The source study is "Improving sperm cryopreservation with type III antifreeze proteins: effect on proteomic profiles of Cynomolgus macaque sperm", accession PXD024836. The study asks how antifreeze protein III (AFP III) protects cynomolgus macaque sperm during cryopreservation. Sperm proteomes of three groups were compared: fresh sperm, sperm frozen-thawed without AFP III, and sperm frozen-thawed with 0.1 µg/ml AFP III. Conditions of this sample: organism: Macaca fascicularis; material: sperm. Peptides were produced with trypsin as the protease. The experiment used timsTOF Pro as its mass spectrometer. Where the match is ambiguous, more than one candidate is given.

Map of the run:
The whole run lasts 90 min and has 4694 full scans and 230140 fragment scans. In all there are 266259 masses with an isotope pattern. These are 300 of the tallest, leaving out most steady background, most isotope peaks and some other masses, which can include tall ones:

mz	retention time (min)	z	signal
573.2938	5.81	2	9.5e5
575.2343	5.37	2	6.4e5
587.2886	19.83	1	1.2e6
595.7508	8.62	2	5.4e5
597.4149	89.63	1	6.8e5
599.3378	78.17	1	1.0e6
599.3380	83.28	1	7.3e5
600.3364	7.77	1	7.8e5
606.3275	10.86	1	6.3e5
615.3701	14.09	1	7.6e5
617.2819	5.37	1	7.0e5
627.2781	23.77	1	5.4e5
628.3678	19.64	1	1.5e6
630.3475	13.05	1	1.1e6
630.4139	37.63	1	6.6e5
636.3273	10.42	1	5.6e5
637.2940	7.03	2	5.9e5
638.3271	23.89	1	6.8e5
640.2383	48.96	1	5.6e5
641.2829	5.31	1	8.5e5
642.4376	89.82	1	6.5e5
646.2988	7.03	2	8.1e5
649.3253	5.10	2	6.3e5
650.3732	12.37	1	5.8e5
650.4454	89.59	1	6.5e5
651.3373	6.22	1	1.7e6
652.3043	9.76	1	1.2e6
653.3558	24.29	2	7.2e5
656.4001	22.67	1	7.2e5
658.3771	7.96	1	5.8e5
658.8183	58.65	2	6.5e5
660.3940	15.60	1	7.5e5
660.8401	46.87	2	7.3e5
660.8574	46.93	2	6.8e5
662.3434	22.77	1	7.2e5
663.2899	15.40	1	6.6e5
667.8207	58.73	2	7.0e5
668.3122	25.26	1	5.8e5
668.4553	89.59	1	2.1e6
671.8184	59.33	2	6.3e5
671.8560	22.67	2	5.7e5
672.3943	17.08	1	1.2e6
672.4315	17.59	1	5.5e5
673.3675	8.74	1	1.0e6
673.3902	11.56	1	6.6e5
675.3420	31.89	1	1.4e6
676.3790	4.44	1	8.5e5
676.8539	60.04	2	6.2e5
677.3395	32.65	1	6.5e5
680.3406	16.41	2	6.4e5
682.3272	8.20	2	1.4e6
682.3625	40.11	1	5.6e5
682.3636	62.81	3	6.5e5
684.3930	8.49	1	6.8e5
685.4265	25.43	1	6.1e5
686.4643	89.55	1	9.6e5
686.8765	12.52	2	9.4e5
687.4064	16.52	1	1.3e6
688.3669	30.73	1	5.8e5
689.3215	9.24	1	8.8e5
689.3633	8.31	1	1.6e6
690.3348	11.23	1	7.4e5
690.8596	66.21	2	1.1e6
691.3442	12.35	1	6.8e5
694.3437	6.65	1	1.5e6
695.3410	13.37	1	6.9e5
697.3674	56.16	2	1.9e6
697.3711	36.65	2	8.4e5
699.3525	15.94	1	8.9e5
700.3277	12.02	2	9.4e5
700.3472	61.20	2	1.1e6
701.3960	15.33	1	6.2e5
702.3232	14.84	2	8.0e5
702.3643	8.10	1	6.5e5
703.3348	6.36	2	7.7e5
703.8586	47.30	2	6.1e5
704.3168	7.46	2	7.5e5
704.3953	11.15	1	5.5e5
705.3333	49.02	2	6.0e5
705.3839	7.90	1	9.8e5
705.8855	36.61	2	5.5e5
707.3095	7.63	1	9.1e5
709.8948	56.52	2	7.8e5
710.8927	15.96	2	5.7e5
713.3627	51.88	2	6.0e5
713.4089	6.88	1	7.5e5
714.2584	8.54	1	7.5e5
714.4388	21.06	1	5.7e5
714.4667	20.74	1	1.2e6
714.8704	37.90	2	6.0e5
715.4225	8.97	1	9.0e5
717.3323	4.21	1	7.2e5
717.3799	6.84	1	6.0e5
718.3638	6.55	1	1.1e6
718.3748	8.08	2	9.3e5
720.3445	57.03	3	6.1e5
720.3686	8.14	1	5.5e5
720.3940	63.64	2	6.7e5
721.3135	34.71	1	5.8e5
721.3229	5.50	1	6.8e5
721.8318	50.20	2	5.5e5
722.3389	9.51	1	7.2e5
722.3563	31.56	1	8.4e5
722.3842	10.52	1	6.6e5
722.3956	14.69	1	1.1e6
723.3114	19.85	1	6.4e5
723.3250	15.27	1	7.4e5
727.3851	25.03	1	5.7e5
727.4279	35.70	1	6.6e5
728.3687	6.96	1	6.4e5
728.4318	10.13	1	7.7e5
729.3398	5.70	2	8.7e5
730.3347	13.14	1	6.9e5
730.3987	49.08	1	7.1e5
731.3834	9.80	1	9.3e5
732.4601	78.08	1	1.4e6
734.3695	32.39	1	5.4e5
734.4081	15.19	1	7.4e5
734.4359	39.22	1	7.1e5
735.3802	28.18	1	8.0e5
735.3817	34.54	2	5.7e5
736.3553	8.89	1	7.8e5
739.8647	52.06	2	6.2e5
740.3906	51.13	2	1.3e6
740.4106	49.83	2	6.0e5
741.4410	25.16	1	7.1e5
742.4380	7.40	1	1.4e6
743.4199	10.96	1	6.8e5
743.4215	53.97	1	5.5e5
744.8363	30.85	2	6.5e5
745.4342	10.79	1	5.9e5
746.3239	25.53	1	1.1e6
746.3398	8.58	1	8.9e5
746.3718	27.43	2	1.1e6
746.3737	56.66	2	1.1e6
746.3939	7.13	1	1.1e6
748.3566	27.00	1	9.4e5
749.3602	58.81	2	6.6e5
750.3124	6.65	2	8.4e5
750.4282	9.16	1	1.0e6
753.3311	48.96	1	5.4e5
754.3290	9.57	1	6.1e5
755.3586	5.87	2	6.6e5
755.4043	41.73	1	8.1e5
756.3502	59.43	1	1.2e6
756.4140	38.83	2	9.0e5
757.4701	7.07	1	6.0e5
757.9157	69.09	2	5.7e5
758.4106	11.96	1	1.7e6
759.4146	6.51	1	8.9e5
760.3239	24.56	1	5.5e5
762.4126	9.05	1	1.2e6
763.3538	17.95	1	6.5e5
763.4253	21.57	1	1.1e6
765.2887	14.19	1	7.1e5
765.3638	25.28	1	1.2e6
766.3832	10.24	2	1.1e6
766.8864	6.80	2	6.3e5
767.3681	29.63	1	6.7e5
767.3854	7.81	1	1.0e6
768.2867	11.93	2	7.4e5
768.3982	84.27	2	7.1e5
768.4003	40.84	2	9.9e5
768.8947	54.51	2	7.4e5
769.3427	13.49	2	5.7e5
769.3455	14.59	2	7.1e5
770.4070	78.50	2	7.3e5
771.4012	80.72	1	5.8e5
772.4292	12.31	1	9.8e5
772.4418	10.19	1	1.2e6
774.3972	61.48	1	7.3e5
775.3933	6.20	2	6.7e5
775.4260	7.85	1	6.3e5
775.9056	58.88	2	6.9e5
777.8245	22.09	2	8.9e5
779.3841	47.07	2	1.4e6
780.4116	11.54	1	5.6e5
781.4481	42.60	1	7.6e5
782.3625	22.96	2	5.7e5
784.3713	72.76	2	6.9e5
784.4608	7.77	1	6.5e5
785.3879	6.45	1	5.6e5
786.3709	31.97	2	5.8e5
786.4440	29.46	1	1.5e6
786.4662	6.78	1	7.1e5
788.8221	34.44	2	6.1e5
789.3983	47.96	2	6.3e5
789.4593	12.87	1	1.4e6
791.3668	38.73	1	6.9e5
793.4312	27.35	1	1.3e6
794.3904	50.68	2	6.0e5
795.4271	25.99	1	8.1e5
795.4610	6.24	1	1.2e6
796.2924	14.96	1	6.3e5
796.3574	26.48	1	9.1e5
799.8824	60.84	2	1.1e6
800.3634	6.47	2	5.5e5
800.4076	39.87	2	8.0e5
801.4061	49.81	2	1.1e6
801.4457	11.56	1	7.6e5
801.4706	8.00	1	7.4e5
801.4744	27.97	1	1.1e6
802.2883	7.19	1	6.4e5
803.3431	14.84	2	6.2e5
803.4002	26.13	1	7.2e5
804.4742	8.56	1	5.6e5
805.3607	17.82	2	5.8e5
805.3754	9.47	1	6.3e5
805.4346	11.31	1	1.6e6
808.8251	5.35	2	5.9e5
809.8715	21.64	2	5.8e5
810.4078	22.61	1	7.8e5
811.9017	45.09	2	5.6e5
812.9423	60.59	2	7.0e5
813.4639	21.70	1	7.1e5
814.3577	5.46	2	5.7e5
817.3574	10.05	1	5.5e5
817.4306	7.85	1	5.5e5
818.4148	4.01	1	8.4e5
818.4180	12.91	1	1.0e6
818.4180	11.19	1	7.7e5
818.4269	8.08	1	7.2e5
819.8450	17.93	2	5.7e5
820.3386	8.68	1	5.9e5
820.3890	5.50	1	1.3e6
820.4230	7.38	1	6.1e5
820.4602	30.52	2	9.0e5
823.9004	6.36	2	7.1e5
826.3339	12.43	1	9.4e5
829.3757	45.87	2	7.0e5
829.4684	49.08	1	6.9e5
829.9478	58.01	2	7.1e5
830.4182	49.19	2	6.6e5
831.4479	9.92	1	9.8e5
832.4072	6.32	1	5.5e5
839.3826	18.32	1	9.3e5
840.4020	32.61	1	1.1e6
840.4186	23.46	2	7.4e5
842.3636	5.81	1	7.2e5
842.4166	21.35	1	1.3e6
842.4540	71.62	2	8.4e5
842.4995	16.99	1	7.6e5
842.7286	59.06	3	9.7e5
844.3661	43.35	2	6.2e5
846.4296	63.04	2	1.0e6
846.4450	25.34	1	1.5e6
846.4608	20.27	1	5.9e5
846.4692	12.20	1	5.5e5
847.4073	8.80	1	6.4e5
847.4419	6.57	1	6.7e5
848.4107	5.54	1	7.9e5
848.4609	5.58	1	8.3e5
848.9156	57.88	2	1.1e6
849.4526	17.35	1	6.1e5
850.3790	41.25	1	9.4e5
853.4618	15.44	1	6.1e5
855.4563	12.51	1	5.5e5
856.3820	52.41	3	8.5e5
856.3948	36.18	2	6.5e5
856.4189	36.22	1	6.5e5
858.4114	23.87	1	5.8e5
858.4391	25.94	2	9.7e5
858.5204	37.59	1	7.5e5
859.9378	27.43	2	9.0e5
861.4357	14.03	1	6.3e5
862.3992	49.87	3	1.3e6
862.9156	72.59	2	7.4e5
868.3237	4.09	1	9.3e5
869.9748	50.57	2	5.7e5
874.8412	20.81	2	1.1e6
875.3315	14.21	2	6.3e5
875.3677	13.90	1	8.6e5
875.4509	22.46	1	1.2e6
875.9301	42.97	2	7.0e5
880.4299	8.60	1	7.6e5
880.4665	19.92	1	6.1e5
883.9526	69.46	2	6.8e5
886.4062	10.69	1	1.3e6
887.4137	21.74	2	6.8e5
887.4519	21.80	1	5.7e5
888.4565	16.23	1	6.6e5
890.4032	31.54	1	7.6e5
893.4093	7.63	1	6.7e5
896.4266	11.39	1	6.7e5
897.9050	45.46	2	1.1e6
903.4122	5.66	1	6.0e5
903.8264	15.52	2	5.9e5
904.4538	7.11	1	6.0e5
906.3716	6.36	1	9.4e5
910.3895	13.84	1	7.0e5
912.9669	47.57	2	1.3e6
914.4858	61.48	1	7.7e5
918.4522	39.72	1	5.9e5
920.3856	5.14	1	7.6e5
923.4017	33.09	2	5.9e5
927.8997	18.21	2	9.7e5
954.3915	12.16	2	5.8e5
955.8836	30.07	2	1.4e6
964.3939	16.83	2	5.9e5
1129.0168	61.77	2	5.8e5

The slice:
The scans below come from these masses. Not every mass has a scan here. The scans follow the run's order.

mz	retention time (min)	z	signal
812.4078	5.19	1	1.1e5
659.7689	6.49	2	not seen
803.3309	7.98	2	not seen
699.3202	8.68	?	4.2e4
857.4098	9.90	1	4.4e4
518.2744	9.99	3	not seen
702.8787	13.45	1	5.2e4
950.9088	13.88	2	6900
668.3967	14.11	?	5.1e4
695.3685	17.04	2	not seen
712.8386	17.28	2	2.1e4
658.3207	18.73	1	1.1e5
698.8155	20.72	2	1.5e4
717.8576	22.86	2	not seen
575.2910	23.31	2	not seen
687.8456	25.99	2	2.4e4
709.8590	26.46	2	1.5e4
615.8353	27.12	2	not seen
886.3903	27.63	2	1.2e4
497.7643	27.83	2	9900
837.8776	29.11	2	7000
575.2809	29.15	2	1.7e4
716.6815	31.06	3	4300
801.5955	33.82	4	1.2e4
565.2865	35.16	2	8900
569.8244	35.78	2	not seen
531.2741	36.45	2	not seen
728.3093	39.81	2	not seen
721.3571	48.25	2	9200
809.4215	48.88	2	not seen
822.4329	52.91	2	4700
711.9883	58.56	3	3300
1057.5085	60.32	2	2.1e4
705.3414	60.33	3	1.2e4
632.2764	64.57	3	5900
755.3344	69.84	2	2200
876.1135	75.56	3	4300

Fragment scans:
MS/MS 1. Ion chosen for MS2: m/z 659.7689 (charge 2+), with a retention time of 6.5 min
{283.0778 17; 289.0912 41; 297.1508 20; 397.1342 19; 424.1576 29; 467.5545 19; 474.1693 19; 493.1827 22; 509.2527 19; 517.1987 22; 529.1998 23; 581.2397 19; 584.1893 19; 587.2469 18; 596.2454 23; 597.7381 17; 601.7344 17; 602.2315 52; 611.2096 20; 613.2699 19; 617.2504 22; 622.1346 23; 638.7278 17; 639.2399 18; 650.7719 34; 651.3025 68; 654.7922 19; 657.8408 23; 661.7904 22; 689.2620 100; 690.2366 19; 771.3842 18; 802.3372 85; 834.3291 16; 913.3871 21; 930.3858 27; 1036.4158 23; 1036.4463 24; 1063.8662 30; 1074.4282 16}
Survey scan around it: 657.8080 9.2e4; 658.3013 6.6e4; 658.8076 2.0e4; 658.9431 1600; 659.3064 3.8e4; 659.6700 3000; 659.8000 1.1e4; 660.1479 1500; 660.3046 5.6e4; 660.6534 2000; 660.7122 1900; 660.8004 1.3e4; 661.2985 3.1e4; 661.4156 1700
Proposed sequence: VEC(cam)QISQC(cam)GTH (0.70); or none of these (0.30)
Assigned peaks: 474.1693 (y4); 517.1987 (b4); 602.2315 (y5); 650.7719 (parent-H2O^2+); 689.2620 (y6); 802.3372 (y7); 930.3858 (y8)

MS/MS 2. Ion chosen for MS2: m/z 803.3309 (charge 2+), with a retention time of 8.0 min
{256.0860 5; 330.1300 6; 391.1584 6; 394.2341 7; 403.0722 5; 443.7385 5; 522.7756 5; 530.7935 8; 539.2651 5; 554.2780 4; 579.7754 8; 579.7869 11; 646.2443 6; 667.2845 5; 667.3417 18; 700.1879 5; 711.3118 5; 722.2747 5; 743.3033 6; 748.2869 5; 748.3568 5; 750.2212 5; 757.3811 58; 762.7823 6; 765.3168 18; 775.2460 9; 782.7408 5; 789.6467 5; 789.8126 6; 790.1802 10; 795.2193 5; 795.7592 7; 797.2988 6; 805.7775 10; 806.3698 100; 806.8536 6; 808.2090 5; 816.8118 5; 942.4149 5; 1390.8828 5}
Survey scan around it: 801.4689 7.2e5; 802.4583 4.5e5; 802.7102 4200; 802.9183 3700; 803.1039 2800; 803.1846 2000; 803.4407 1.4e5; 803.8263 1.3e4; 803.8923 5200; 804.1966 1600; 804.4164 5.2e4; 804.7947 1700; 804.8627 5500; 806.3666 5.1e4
Proposed sequence: GESFGGETSNSGDPHK (0.60); or none of these (0.40)
Assigned peaks: 646.2443 (b7-H2O); 765.3168 (b8); 942.4149 (y9)

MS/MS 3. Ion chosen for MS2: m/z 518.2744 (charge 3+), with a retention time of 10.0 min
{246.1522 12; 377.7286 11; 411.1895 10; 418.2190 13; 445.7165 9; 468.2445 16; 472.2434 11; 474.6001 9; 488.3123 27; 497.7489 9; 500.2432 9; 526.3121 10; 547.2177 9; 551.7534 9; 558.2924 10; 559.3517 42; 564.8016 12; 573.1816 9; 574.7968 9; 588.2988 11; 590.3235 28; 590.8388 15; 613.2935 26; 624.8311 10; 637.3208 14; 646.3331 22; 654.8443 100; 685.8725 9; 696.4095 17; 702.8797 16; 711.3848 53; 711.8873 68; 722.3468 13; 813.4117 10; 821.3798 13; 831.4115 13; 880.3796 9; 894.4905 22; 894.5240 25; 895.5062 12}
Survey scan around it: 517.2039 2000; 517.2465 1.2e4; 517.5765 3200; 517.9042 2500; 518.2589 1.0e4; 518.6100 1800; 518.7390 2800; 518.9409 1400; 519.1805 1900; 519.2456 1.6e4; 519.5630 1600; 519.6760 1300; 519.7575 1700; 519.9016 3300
Proposed sequence: MIEERPTHAITVR (0.99)
Assigned peaks: 488.3123 (y4); 497.7489 (b8^2+); 559.3517 (y5); 590.3235 (y10^2+); 646.3331 (y11-NH3^2+); 654.8443 (y11^2+); 696.4095 (y6); 702.8797 (y12-NH3^2+); 711.3848 (y12^2+); 711.8873 (y12^2+ M+1); 894.5240 (y8)

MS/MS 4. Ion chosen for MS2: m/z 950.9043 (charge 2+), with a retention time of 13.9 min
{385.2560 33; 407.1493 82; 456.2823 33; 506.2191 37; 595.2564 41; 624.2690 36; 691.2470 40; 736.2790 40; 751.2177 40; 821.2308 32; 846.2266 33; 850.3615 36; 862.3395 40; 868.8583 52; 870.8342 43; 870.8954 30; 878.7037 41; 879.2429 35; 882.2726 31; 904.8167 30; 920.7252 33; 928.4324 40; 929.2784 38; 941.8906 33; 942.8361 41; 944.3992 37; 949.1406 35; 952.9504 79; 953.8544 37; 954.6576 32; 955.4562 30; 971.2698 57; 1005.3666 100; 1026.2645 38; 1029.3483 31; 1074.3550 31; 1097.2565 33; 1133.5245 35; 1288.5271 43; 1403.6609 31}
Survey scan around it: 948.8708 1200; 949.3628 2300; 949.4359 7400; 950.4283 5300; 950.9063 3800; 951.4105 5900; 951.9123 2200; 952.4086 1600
Proposed sequence: ENYVSC(cam)HDPNNDAPLR (0.90)
Assigned peaks: 385.2560 (y3); 407.1493 (b3); 506.2191 (b4); 1005.3666 (b8)

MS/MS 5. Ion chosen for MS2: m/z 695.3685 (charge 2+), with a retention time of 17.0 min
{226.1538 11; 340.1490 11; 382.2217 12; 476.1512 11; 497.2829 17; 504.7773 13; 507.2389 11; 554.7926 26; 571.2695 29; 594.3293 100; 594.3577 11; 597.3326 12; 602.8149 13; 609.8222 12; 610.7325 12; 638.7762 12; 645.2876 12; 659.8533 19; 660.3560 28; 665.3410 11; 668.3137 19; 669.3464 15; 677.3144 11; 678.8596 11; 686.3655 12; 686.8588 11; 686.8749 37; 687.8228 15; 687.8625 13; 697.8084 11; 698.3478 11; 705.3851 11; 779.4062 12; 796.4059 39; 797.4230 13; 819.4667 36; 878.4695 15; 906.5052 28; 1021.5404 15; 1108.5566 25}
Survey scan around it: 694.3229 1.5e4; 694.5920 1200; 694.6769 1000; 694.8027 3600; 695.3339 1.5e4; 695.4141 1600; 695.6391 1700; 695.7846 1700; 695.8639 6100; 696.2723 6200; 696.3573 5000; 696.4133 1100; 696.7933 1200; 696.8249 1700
Proposed sequence: APISDSPKPPPQR (0.99)
Assigned peaks: 226.1538 (internal-PK); 497.2829 (y4); 554.7926 (y10^2+); 571.2695 (b6); 594.3293 (y5); 602.8149 (y11-NH3^2+); 659.8533 (y12^2+); 660.3560 (y12^2+ M+1); 668.3137 (b7); 686.3655 (parent-H2O^2+); 686.8588 (parent-NH3^2+); 705.3851 (y6-NH3); 779.4062 (b8-NH3); 796.4059 (b8); 819.4667 (y7); 906.5052 (y8); 1021.5404 (y9); 1108.5566 (y10)

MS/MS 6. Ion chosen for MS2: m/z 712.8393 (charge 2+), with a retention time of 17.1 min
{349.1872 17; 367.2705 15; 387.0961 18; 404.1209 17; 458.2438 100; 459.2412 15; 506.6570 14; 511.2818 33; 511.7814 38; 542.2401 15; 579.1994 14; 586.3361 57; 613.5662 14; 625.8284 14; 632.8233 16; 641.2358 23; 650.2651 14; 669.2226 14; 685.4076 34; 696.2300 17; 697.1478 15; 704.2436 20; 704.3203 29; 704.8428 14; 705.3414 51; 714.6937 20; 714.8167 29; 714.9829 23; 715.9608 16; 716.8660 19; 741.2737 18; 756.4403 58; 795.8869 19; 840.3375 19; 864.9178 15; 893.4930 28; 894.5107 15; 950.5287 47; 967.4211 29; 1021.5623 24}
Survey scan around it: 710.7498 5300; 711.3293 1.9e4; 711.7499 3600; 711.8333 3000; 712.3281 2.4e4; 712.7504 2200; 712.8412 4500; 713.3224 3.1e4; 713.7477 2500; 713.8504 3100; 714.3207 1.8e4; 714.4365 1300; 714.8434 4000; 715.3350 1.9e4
Proposed sequence: C(cam)QDAGHAVKPWR (0.99)
Assigned peaks: 387.0961 (b3-NH3); 404.1209 (b3); 458.2438 (y3); 511.2818 (y9^2+); 511.7814 (y9^2+ M+1); 586.3361 (y4); 632.8233 (y11^2+); 641.2358 (a6); 669.2226 (b6); 685.4076 (y5); 704.3203 (parent-NH3^2+); 756.4403 (y6); 893.4930 (y7); 950.5287 (y8); 967.4211 (b9); 1021.5623 (y9)

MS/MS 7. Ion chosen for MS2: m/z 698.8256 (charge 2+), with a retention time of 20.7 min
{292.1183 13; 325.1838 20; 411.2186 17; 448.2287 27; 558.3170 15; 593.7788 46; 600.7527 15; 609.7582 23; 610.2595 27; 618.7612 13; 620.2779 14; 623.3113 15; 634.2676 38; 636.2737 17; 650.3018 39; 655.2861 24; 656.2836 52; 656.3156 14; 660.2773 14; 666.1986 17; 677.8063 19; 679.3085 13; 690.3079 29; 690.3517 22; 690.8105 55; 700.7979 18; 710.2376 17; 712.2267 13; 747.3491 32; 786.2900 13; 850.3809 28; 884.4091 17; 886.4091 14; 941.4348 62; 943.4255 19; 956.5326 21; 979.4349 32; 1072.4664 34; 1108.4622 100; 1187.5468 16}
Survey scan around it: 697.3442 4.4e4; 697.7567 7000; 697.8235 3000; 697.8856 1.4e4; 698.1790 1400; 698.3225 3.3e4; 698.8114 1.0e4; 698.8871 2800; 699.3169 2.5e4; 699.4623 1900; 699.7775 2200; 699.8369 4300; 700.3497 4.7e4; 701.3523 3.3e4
Proposed sequence: PNLMGHLC(cam)GNQR (0.90)
Assigned peaks: 325.1838 (b3); 634.2676 (y5); 650.3018 (b6); 690.3079 (parent-NH3^2+); 747.3491 (y6); 884.4091 (y7); 941.4348 (y8); 1072.4664 (y9)

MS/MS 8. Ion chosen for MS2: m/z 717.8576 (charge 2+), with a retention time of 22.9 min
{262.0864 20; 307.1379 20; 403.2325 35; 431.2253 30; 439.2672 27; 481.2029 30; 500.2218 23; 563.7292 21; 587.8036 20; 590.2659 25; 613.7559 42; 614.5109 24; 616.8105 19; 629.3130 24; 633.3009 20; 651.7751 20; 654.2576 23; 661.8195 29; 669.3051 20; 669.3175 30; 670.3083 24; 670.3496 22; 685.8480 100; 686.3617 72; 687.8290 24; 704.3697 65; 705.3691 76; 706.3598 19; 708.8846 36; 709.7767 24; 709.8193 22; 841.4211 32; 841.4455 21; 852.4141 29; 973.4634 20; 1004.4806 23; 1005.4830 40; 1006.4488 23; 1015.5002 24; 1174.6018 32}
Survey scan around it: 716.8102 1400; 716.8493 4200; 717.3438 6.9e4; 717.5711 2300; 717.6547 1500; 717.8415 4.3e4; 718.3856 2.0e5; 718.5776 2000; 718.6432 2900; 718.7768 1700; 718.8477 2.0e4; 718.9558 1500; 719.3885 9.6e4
Proposed sequence: LM(ox)GLYHGQVLC(cam)K (0.99)
Assigned peaks: 307.1379 (y2); 403.2325 (a4); 431.2253 (b4); 587.8036 (y10^2+); 704.3697 (y6); 841.4455 (y7); 1004.4806 (y8); 1015.5002 (b9); 1174.6018 (y10)

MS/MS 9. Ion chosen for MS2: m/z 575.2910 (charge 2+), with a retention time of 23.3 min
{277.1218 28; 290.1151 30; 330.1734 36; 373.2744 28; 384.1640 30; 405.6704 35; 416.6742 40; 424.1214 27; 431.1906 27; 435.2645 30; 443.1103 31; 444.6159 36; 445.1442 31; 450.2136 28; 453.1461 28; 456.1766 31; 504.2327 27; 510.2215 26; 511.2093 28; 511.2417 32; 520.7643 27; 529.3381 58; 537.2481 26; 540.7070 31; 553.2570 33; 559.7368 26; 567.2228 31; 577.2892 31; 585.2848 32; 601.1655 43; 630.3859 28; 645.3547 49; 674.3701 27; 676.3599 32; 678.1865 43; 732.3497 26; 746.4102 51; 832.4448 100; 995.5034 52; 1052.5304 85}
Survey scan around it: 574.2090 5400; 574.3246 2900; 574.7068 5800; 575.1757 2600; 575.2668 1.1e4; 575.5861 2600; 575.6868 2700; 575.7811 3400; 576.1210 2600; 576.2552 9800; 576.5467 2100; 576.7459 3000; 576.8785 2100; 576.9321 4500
Proposed sequence: PGYSDTLLQR (0.99)
Assigned peaks: 529.3381 (y4); 630.3859 (y5); 832.4448 (y7); 995.5034 (y8); 1052.5304 (y9)

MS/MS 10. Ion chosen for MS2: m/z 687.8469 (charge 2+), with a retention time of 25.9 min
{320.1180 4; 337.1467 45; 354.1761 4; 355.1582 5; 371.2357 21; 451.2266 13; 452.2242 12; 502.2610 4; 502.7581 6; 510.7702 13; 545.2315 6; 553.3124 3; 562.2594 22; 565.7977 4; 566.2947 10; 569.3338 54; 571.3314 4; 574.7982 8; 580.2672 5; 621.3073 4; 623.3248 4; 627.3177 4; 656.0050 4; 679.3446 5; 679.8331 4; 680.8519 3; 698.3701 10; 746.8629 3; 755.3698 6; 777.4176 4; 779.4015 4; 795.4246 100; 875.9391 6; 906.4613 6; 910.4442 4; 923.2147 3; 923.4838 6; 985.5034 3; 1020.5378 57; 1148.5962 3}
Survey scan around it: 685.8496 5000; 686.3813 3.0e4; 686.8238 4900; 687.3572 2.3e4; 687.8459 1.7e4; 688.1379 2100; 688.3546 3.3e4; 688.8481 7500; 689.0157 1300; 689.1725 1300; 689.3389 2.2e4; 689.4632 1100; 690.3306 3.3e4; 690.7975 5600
Proposed sequence: EPQPQPEPTPVR (0.99)
Assigned peaks: 337.1467 (b3-H2O); 354.1761 (internal-QPQ); 355.1582 (b3); 371.2357 (y3); 451.2266 (internal-PQPQ); 502.2610 (y9-NH3^2+); 510.7702 (y9^2+); 562.2594 (b5-H2O); 565.7977 (y10-H2O^2+); 566.2947 (y10-NH3^2+); 569.3338 (y5); 574.7982 (y10^2+); 580.2672 (b5); 623.3248 (y11^2+); 698.3701 (y6); 777.4176 (y7-H2O); 795.4246 (y7); 906.4613 (y8-NH3); 923.4838 (y8); 1020.5378 (y9); 1148.5962 (y10)

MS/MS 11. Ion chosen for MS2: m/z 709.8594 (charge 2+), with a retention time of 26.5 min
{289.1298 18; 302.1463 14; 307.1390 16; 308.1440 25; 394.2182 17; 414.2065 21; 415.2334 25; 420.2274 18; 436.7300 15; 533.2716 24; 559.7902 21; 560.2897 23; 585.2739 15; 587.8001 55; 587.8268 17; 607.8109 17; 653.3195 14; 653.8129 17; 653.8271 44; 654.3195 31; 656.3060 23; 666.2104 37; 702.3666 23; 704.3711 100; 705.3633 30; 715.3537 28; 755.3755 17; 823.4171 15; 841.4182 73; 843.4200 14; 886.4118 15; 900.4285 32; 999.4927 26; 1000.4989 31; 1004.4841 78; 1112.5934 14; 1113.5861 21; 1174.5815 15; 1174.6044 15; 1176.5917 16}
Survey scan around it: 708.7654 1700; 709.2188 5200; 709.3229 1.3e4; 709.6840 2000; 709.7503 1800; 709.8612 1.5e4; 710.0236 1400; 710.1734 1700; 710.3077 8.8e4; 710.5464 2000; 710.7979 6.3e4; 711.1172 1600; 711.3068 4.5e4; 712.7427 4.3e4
Compared with scan 8, this peptide measures about 16.00 Da lighter. Shared peaks include scan 8's y2, y6, y8, y10 and y10^2+. Moved by the same mass: scan 8's b4 to 415.2334, b9 to 999.4927.
Proposed sequence: LMGLYHGQVLC(cam)K (0.99)
Assigned peaks: 289.1298 (y2-H2O); 302.1463 (b3); 307.1390 (y2); 414.2065 (internal-LYH); 415.2334 (b4); 420.2274 (y3); 560.2897 (b5-H2O); 587.8001 (y10^2+); 653.3195 (y11^2+); 704.3711 (y6); 715.3537 (b6); 841.4182 (y7); 900.4285 (b8); 999.4927 (b9); 1000.4989 (b9 M+1); 1004.4841 (y8); 1112.5934 (b10); 1174.6044 (y10)

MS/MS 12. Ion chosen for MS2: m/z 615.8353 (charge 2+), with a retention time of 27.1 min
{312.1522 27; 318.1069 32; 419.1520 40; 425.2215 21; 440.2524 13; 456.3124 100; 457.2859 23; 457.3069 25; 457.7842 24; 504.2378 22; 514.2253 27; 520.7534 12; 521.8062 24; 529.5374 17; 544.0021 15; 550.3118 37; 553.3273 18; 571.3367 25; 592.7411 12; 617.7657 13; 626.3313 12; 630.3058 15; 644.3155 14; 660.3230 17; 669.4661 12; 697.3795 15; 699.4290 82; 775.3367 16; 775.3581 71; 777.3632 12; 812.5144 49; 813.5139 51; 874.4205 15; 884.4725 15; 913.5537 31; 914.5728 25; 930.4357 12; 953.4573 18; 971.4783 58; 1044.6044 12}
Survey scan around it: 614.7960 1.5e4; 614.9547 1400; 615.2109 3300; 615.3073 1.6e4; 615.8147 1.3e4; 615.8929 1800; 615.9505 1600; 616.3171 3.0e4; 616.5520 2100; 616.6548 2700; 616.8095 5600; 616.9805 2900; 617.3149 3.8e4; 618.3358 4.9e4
Proposed sequence: MGETLKDPVIK (0.99)
Assigned peaks: 312.1522 (internal-DPV); 318.1069 (b3); 419.1520 (b4); 456.3124 (y4); 457.2859 (y8^2+); 457.7842 (y8^2+ M+1); 514.2253 (b5-H2O); 521.8062 (y9^2+); 550.3118 (y10^2+); 553.3273 (y5-H2O); 571.3367 (y5); 660.3230 (b6); 699.4290 (y6); 775.3581 (b7); 812.5144 (y7); 813.5139 (y7 M+1); 913.5537 (y8); 953.4573 (b9-H2O); 971.4783 (b9)

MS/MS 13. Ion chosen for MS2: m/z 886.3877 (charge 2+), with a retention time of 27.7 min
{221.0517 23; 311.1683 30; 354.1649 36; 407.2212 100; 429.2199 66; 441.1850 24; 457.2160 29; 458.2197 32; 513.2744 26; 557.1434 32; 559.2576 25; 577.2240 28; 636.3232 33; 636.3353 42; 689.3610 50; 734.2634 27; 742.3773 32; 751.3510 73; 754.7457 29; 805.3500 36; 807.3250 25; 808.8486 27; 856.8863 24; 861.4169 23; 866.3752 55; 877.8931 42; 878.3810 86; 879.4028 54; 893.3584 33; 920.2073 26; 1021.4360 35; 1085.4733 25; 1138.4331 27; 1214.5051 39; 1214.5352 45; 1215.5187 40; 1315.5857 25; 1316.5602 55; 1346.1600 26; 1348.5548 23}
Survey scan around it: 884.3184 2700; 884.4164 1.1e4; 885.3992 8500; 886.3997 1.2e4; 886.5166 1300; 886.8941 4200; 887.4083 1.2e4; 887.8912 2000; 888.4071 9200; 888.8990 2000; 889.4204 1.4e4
Proposed sequence: VGNWTGDYQDGTAPYK (0.80); or none of these (0.20)
Assigned peaks: 407.2212 (y3); 457.2160 (b4); 636.3353 (y6); 751.3510 (y7); 861.4169 (y8-H2O); 877.8931 (parent-NH3^2+); 1021.4360 (b9); 1214.5352 (y11); 1315.5857 (y12); 1348.5548 (b13-NH3)

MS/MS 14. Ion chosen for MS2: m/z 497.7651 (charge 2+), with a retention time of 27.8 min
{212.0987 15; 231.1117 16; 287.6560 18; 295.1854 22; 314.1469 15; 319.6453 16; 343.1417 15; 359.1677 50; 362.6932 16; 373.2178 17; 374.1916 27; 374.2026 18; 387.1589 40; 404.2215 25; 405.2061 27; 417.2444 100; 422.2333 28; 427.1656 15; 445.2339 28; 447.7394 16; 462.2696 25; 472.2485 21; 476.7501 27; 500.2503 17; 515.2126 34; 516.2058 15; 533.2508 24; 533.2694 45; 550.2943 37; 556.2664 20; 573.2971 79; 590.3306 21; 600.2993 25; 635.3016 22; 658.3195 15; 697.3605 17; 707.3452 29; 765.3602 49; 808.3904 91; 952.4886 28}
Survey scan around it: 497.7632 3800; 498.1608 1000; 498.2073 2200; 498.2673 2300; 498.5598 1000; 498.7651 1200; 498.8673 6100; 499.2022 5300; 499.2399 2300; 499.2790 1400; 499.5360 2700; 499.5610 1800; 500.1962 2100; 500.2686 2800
Proposed sequence: TIT(-h2o)FQQFK (0.20); or T(-h2o)ITFQQFK (0.20); or none of these (0.60)
Same sequence; the site is what is uncertain.
Assigned peaks for the leading candidate: 405.2061 (y3-NH3); 422.2333 (y3); 533.2694 (y4-NH3); 550.2943 (y4); 556.2664 (b5-NH3); 573.2971 (b5); 697.3605 (y5)

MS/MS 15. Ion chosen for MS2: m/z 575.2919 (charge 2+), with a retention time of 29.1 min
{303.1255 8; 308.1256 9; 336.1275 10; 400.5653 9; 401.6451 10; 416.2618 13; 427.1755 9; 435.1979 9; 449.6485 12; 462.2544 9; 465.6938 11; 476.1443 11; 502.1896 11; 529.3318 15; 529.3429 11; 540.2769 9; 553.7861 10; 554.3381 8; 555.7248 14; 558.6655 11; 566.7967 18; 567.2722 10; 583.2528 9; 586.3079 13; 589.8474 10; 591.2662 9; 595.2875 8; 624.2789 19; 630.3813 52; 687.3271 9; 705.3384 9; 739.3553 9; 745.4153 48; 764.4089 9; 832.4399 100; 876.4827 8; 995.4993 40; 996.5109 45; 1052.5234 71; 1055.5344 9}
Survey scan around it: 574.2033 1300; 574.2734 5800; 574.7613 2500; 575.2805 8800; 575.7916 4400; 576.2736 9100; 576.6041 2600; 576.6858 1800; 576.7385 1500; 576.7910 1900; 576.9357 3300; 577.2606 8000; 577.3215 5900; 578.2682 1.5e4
Same precursor as scan 9, but 6 min later. The peaks in common include scan 9's y4, y5, y7, y8 and y9.
Proposed sequence: PGYSDTLLQR (0.99)
Assigned peaks: 416.2618 (y3); 502.1896 (b5-H2O); 529.3429 (y4); 630.3813 (y5); 745.4153 (y6); 832.4399 (y7); 995.4993 (y8); 996.5109 (y8 M+1); 1052.5234 (y9)

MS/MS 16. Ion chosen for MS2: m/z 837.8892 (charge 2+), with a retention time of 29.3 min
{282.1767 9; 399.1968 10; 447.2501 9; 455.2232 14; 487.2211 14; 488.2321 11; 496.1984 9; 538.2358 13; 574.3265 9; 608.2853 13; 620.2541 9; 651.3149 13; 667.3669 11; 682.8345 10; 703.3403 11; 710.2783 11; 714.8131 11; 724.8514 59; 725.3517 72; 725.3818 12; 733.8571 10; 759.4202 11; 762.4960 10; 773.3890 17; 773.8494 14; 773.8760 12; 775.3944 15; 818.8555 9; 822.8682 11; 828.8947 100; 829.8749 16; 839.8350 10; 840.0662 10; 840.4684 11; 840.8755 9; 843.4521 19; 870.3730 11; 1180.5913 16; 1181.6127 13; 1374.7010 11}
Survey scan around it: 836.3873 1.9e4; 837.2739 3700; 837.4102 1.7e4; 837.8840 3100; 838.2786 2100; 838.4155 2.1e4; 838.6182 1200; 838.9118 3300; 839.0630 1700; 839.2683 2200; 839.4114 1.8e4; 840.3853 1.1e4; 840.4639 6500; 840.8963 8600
Proposed sequence: EPHMLETYTPEVTK (0.30); or none of these (0.70)
Assigned peaks: 608.2853 (b5); 724.8514 (y12^2+); 725.3517 (y12^2+ M+1); 773.3890 (y13^2+); 828.8947 (parent-H2O^2+); 1180.5913 (y10)

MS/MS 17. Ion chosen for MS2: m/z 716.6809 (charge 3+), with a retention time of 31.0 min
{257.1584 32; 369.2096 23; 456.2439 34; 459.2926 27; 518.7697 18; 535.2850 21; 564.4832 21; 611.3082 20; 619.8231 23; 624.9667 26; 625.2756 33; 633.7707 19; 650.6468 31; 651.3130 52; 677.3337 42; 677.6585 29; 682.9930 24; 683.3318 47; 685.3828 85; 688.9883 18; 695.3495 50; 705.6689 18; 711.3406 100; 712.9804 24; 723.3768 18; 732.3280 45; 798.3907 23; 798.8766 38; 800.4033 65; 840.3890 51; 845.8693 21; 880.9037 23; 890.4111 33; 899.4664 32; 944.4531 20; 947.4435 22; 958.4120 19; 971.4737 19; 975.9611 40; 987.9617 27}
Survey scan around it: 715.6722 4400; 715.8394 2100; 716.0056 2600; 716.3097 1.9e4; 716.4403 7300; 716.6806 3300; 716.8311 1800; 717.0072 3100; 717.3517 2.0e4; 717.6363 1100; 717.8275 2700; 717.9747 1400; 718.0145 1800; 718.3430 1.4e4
Proposed sequence: TPGLTHTM(ox)EQHVDPEALQK (0.90)
Assigned peaks: 257.1584 (y2-H2O); 369.2096 (b4); 459.2926 (y4); 518.7697 (y9^2+); 625.2756 (b11^2+); 650.6468 (y17^3+); 682.9930 (y18^3+); 683.3318 (y18^3+ M+1); 685.3828 (y6); 695.3495 (parent-CH4SO^3+); 732.3280 (b13^2+); 800.4033 (y7); 880.9037 (b16^2+); 890.4111 (y15^2+); 899.4664 (y8)

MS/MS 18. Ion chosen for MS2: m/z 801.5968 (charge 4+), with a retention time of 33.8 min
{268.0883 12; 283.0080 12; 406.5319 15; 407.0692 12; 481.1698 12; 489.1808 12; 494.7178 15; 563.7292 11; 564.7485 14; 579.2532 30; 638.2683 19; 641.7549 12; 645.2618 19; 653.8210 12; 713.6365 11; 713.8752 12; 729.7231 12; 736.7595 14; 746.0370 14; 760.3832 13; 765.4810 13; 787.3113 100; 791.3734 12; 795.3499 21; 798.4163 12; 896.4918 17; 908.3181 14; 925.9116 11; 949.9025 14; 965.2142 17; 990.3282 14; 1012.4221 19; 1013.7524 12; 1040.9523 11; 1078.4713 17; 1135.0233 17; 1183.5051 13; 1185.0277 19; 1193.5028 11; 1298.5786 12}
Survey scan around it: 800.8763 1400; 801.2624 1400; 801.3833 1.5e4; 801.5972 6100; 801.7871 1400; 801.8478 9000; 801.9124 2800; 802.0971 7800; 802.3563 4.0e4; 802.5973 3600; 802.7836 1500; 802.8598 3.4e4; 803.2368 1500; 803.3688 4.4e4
Proposed sequence: C(cam)IHSSAMPQNYQDSLGHEVIVNNQC(cam)STN (0.60); or none of these (0.40)
Assigned peaks: 481.1698 (y4); 638.2683 (b6-H2O); 645.2618 (b11^2+); 787.3113 (b7); 1012.4221 (b9)

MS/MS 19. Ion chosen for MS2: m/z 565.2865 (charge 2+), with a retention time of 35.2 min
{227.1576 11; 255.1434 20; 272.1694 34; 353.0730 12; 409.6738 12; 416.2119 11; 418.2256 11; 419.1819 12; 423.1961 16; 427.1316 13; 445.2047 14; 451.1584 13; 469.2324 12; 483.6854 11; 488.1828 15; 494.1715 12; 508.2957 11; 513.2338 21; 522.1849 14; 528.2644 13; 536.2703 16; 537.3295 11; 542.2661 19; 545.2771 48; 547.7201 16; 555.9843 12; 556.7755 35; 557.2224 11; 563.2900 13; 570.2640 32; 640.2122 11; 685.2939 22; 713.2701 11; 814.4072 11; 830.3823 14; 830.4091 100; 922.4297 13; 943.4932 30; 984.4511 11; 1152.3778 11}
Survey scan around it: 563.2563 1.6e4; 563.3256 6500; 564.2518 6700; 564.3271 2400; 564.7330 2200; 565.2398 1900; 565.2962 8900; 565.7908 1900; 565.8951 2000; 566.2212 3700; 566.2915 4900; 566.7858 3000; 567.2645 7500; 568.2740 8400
Proposed sequence: WLGLDHFNK (0.55); or none of these (0.45)
Assigned peaks: 423.1961 (internal-GLDH); 528.2644 (y4-NH3); 545.2771 (y4); 556.7755 (parent-NH3^2+); 830.4091 (y7); 943.4932 (y8)

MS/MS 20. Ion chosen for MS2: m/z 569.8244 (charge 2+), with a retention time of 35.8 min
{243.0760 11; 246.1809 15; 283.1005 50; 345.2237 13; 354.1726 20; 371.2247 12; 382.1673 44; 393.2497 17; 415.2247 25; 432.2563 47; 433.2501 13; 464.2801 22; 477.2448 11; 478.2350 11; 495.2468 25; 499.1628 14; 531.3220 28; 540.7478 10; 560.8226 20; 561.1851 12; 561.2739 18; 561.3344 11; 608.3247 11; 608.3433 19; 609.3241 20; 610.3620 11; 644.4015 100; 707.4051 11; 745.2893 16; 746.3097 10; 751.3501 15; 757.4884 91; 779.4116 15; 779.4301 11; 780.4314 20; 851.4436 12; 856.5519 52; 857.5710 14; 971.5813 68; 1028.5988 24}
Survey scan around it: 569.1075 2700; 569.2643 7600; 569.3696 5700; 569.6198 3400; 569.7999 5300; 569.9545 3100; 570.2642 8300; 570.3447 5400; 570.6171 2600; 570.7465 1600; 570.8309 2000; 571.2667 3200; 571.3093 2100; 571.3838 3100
Proposed sequence: unknown

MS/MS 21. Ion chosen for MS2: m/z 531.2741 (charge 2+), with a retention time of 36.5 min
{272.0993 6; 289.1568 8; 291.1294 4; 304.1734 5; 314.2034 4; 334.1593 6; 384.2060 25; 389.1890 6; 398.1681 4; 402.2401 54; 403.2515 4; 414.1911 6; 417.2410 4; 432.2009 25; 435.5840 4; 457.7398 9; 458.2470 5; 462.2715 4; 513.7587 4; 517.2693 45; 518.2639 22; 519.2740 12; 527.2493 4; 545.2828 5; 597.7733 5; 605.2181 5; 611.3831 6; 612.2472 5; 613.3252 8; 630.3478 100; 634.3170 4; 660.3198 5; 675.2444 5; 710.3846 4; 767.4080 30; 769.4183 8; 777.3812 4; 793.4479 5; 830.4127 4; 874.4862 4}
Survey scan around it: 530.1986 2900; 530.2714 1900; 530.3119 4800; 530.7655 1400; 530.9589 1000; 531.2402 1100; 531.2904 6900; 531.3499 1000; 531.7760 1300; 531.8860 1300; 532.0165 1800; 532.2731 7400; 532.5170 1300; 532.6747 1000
Proposed sequence: FFHIDIGGR (0.99)
Assigned peaks: 289.1568 (y3); 384.2060 (y7^2+); 402.2401 (y4); 414.1911 (b3-H2O); 432.2009 (b3); 457.7398 (y8^2+); 517.2693 (y5); 545.2828 (b4); 613.3252 (y6-NH3); 630.3478 (y6); 660.3198 (b5); 767.4080 (y7); 830.4127 (b7)

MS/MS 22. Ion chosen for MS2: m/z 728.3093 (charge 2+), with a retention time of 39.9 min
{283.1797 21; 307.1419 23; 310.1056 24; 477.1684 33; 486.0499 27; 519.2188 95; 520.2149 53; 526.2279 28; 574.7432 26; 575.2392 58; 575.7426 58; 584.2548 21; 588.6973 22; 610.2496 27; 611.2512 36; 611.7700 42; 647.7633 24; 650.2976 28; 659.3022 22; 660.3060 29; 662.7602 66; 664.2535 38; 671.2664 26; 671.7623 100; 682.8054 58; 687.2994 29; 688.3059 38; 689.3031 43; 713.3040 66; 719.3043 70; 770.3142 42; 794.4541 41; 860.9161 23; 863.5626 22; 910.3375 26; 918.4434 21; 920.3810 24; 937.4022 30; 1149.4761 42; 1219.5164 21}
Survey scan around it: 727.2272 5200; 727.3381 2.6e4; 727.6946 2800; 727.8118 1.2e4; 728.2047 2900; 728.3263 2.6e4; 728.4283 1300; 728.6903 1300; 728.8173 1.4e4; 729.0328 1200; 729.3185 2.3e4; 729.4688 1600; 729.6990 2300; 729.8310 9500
Proposed sequence: unidentified

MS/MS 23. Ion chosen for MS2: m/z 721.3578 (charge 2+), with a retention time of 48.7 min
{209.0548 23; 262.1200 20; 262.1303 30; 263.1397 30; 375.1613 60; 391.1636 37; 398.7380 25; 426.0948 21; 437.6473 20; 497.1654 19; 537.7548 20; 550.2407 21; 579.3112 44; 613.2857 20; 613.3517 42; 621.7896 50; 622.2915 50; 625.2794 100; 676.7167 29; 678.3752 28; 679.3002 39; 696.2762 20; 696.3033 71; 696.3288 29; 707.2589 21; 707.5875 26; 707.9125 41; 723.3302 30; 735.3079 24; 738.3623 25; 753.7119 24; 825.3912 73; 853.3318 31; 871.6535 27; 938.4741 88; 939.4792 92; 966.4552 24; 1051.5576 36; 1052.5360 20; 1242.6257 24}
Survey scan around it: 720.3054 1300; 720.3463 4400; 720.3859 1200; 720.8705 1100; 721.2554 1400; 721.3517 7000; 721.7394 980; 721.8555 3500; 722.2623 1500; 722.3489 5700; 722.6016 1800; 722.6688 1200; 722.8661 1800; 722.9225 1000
Proposed sequence: FNELISLGEYEK (0.99)
Assigned peaks: 262.1200 (b2); 391.1636 (b3); 550.2407 (y4-H2O); 625.2794 (y5); 738.3623 (y6); 825.3912 (y7); 938.4741 (y8); 939.4792 (y8 M+1); 1051.5576 (y9)

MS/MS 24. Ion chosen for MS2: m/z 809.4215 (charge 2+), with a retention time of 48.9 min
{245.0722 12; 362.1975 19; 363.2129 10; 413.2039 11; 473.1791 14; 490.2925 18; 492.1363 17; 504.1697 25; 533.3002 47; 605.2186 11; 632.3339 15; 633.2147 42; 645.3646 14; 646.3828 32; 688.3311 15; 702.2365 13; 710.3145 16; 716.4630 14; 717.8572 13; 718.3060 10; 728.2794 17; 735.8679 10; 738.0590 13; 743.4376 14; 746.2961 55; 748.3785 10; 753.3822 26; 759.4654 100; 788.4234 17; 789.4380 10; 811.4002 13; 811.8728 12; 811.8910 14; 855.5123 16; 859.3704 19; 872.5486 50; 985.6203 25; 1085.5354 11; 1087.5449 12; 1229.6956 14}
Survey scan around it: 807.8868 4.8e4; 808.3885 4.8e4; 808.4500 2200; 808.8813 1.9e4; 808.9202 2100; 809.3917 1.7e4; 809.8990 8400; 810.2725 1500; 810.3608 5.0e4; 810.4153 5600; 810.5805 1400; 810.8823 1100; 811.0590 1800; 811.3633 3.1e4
Proposed sequence: IC(cam)DDELILIK(carb)NTK (0.90)
Assigned peaks: 245.0722 (internal-DE); 362.1975 (y3); 504.1697 (b4); 533.3002 (y4); 605.2186 (a5); 633.2147 (b5); 646.3828 (y5); 718.3060 (a6); 728.2794 (b6-H2O); 746.2961 (b6); 759.4654 (y6); 855.5123 (y7-NH3); 859.3704 (b7); 872.5486 (y7); 985.6203 (y8); 1085.5354 (b9); 1229.6956 (y10)

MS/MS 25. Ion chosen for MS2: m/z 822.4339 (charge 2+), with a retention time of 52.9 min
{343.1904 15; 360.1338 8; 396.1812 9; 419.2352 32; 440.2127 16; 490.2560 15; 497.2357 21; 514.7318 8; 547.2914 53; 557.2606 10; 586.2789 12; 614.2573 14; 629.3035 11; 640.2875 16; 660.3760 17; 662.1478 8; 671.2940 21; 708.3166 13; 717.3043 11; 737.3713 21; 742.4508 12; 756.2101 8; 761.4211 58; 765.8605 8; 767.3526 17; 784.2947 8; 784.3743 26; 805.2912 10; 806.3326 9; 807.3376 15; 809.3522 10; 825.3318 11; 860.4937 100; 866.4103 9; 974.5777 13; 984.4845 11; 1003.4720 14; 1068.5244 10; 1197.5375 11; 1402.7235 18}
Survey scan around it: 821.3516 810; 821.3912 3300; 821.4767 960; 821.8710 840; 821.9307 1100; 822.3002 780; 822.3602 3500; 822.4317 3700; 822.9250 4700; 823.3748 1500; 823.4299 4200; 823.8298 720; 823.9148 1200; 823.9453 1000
Proposed sequence: AVAEADNIVTLQPFR (0.99)
Assigned peaks: 419.2352 (y3); 547.2914 (y4); 660.3760 (y5); 671.2940 (b7); 737.3713 (y13^2+); 761.4211 (y6); 767.3526 (b8-NH3); 784.3743 (b8); 860.4937 (y7); 866.4103 (b9-NH3); 984.4845 (b10); 1402.7235 (y12)

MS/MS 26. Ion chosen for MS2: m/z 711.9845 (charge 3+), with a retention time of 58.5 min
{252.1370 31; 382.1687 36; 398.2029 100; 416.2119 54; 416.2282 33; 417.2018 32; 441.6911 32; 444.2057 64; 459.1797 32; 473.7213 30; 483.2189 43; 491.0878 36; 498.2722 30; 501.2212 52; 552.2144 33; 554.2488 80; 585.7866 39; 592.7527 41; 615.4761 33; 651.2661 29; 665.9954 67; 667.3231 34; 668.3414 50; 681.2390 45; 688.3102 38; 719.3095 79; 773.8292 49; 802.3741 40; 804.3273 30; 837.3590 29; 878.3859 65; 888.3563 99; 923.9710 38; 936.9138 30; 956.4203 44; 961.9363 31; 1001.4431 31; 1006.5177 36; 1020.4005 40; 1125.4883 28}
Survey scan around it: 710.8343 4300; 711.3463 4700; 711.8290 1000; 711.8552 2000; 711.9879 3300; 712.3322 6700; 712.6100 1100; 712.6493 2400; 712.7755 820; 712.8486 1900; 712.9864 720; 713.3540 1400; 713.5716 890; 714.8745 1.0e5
Proposed sequence: EGSGIGAIDSNLDWSHNFTN (0.90)
Assigned peaks: 416.2119 (a5); 444.2057 (b5); 483.2189 (b6-H2O); 501.2212 (b6); 554.2488 (b7-H2O); 667.3231 (b8-H2O); 719.3095 (y6); 837.3590 (y15-NH3^2+); 888.3563 (y7-NH3); 1001.4431 (b11); 1020.4005 (y8)

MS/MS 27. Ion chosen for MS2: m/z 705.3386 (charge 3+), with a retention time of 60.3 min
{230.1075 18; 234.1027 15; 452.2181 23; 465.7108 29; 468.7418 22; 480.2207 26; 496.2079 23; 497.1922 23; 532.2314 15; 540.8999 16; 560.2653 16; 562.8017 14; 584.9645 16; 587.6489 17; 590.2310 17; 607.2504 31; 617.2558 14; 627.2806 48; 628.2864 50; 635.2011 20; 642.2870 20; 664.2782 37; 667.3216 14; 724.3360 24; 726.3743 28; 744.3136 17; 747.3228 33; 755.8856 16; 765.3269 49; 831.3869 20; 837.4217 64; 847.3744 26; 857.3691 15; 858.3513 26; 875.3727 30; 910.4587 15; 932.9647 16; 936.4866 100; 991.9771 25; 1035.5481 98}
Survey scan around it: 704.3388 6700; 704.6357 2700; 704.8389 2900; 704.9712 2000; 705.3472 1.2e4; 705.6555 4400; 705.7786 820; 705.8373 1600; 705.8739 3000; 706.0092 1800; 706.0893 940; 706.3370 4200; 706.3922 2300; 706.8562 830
Proposed sequence: LNDHFPLVVWQTGSGTQTN (0.90)
Assigned peaks: 234.1027 (y2); 452.2181 (a4); 468.7418 (b8^2+); 480.2207 (b4); 590.2310 (y6-NH3); 607.2504 (y6); 627.2806 (b5); 664.2782 (y7); 724.3360 (b6); 747.3228 (y8-H2O); 765.3269 (y8); 837.4217 (b7); 875.3727 (y9-H2O); 936.4866 (b8); 991.9771 (y18-H2O^2+); 1035.5481 (b9)

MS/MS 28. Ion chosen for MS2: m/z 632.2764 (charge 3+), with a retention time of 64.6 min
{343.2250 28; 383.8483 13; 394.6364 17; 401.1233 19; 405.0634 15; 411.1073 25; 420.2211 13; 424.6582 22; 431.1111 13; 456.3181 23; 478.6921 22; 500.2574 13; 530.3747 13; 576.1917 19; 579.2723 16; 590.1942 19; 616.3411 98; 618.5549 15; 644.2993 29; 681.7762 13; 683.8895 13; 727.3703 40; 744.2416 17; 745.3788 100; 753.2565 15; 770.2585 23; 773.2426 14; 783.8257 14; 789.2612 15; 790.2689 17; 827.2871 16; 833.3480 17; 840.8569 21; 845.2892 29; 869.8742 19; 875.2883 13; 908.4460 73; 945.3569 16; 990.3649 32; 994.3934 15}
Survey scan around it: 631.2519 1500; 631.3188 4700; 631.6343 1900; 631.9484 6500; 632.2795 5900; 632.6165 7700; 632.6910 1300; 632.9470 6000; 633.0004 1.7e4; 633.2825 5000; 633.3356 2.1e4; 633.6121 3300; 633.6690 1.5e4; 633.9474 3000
Proposed sequence: no confident match

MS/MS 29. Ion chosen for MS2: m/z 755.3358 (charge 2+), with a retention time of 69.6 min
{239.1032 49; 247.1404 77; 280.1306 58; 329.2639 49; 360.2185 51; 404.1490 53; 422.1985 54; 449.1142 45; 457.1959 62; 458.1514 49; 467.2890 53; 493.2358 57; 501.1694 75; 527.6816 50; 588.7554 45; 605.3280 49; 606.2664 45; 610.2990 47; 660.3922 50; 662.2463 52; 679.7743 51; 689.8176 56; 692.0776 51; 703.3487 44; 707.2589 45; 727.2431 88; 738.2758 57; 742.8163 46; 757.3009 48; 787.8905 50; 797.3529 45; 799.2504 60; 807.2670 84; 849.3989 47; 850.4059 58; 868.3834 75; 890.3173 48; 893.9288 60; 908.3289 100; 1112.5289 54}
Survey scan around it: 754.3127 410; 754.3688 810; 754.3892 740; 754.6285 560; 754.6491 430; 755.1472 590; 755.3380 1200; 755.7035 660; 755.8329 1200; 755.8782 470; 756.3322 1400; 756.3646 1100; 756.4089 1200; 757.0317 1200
Proposed sequence: VFIIETMGGYC(cam)GY (0.55); or none of these (0.45)
Assigned peaks: 239.1032 (y2); 247.1404 (b2); 807.2670 (y7); 890.3173 (y8-H2O); 908.3289 (y8)

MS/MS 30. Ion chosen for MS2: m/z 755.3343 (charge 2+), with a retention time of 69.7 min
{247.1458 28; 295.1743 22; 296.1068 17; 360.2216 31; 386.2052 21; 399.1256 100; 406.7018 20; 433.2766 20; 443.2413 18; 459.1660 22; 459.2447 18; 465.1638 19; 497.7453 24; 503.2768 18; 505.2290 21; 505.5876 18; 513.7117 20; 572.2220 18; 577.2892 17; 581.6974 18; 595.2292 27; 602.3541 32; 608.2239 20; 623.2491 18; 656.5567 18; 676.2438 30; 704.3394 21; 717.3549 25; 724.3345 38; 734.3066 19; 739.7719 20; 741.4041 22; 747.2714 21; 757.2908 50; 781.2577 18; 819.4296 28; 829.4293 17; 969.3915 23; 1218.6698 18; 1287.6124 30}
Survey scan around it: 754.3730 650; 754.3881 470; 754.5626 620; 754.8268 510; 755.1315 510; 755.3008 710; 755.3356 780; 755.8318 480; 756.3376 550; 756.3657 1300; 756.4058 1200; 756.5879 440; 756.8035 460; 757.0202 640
Proposed sequence: VFIIETMGGYC(cam)GY (0.55); or none of these (0.45)
Assigned peaks: 247.1458 (b2); 360.2216 (b3); 399.1256 (y3); 602.3541 (b5); 676.2438 (y6)

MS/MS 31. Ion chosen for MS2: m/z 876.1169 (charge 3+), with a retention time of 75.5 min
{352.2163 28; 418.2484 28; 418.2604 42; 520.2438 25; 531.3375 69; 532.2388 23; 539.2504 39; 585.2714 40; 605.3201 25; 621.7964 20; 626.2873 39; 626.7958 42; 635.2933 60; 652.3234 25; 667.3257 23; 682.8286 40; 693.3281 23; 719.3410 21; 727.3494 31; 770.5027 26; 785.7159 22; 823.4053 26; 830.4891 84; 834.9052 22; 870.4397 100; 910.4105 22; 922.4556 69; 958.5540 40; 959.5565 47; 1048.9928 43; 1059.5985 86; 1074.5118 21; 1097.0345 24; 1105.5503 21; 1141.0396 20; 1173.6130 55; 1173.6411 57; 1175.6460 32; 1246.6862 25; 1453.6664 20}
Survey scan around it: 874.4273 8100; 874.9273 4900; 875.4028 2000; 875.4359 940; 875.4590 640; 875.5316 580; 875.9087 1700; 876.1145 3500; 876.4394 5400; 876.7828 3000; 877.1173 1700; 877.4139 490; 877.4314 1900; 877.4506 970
Proposed sequence: THQATLGNVMDTLANTQGELLSIAK (0.90)
Assigned peaks: 418.2604 (y4); 531.3375 (y5); 539.2504 (b5); 626.2873 (b12-H2O^2+); 626.7958 (b12-NH3^2+); 635.2933 (b12^2+); 682.8286 (b13-H2O^2+); 727.3494 (b14^2+); 823.4053 (b8); 830.4891 (y8); 834.9052 (b16^2+); 870.4397 (parent-NH3^3+); 922.4556 (b9); 958.5540 (y9); 959.5565 (y9 M+1); 1059.5985 (y10); 1173.6411 (y11)

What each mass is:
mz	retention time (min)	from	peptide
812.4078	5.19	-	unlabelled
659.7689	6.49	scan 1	VEC(cam)QISQC(cam)GTH (uncertain)
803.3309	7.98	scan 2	GESFGGETSNSGDPHK (uncertain)
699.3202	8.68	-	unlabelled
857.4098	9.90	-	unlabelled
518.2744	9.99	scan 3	MIEERPTHAITVR
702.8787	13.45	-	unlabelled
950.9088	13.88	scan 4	ENYVSC(cam)HDPNNDAPLR
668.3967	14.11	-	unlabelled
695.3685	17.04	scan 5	APISDSPKPPPQR
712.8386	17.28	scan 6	C(cam)QDAGHAVKPWR
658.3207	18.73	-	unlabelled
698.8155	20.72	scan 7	PNLMGHLC(cam)GNQR
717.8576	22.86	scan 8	LM(ox)GLYHGQVLC(cam)K
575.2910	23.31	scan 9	PGYSDTLLQR
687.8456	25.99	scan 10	EPQPQPEPTPVR
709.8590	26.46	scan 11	LMGLYHGQVLC(cam)K
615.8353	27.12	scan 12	MGETLKDPVIK
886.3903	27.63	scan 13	VGNWTGDYQDGTAPYK (uncertain)
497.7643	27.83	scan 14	TIT(-h2o)FQQFK (only a guess)
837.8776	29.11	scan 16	EPHMLETYTPEVTK (only a guess)
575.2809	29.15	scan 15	PGYSDTLLQR
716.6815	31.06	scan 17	TPGLTHTM(ox)EQHVDPEALQK
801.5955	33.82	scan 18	C(cam)IHSSAMPQNYQDSLGHEVIVNNQC(cam)STN (uncertain)
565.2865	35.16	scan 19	WLGLDHFNK (uncertain)
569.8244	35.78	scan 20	unlabelled
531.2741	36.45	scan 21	FFHIDIGGR
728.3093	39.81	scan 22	unlabelled
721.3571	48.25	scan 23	FNELISLGEYEK
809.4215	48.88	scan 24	IC(cam)DDELILIK(carb)NTK
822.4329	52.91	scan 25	AVAEADNIVTLQPFR
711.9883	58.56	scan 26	EGSGIGAIDSNLDWSHNFTN
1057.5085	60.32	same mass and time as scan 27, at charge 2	LNDHFPLVVWQTGSGTQTN
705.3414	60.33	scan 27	LNDHFPLVVWQTGSGTQTN
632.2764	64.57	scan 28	unlabelled
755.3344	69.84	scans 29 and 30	VFIIETMGGYC(cam)GY (uncertain)
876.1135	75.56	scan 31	THQATLGNVMDTLANTQGELLSIAK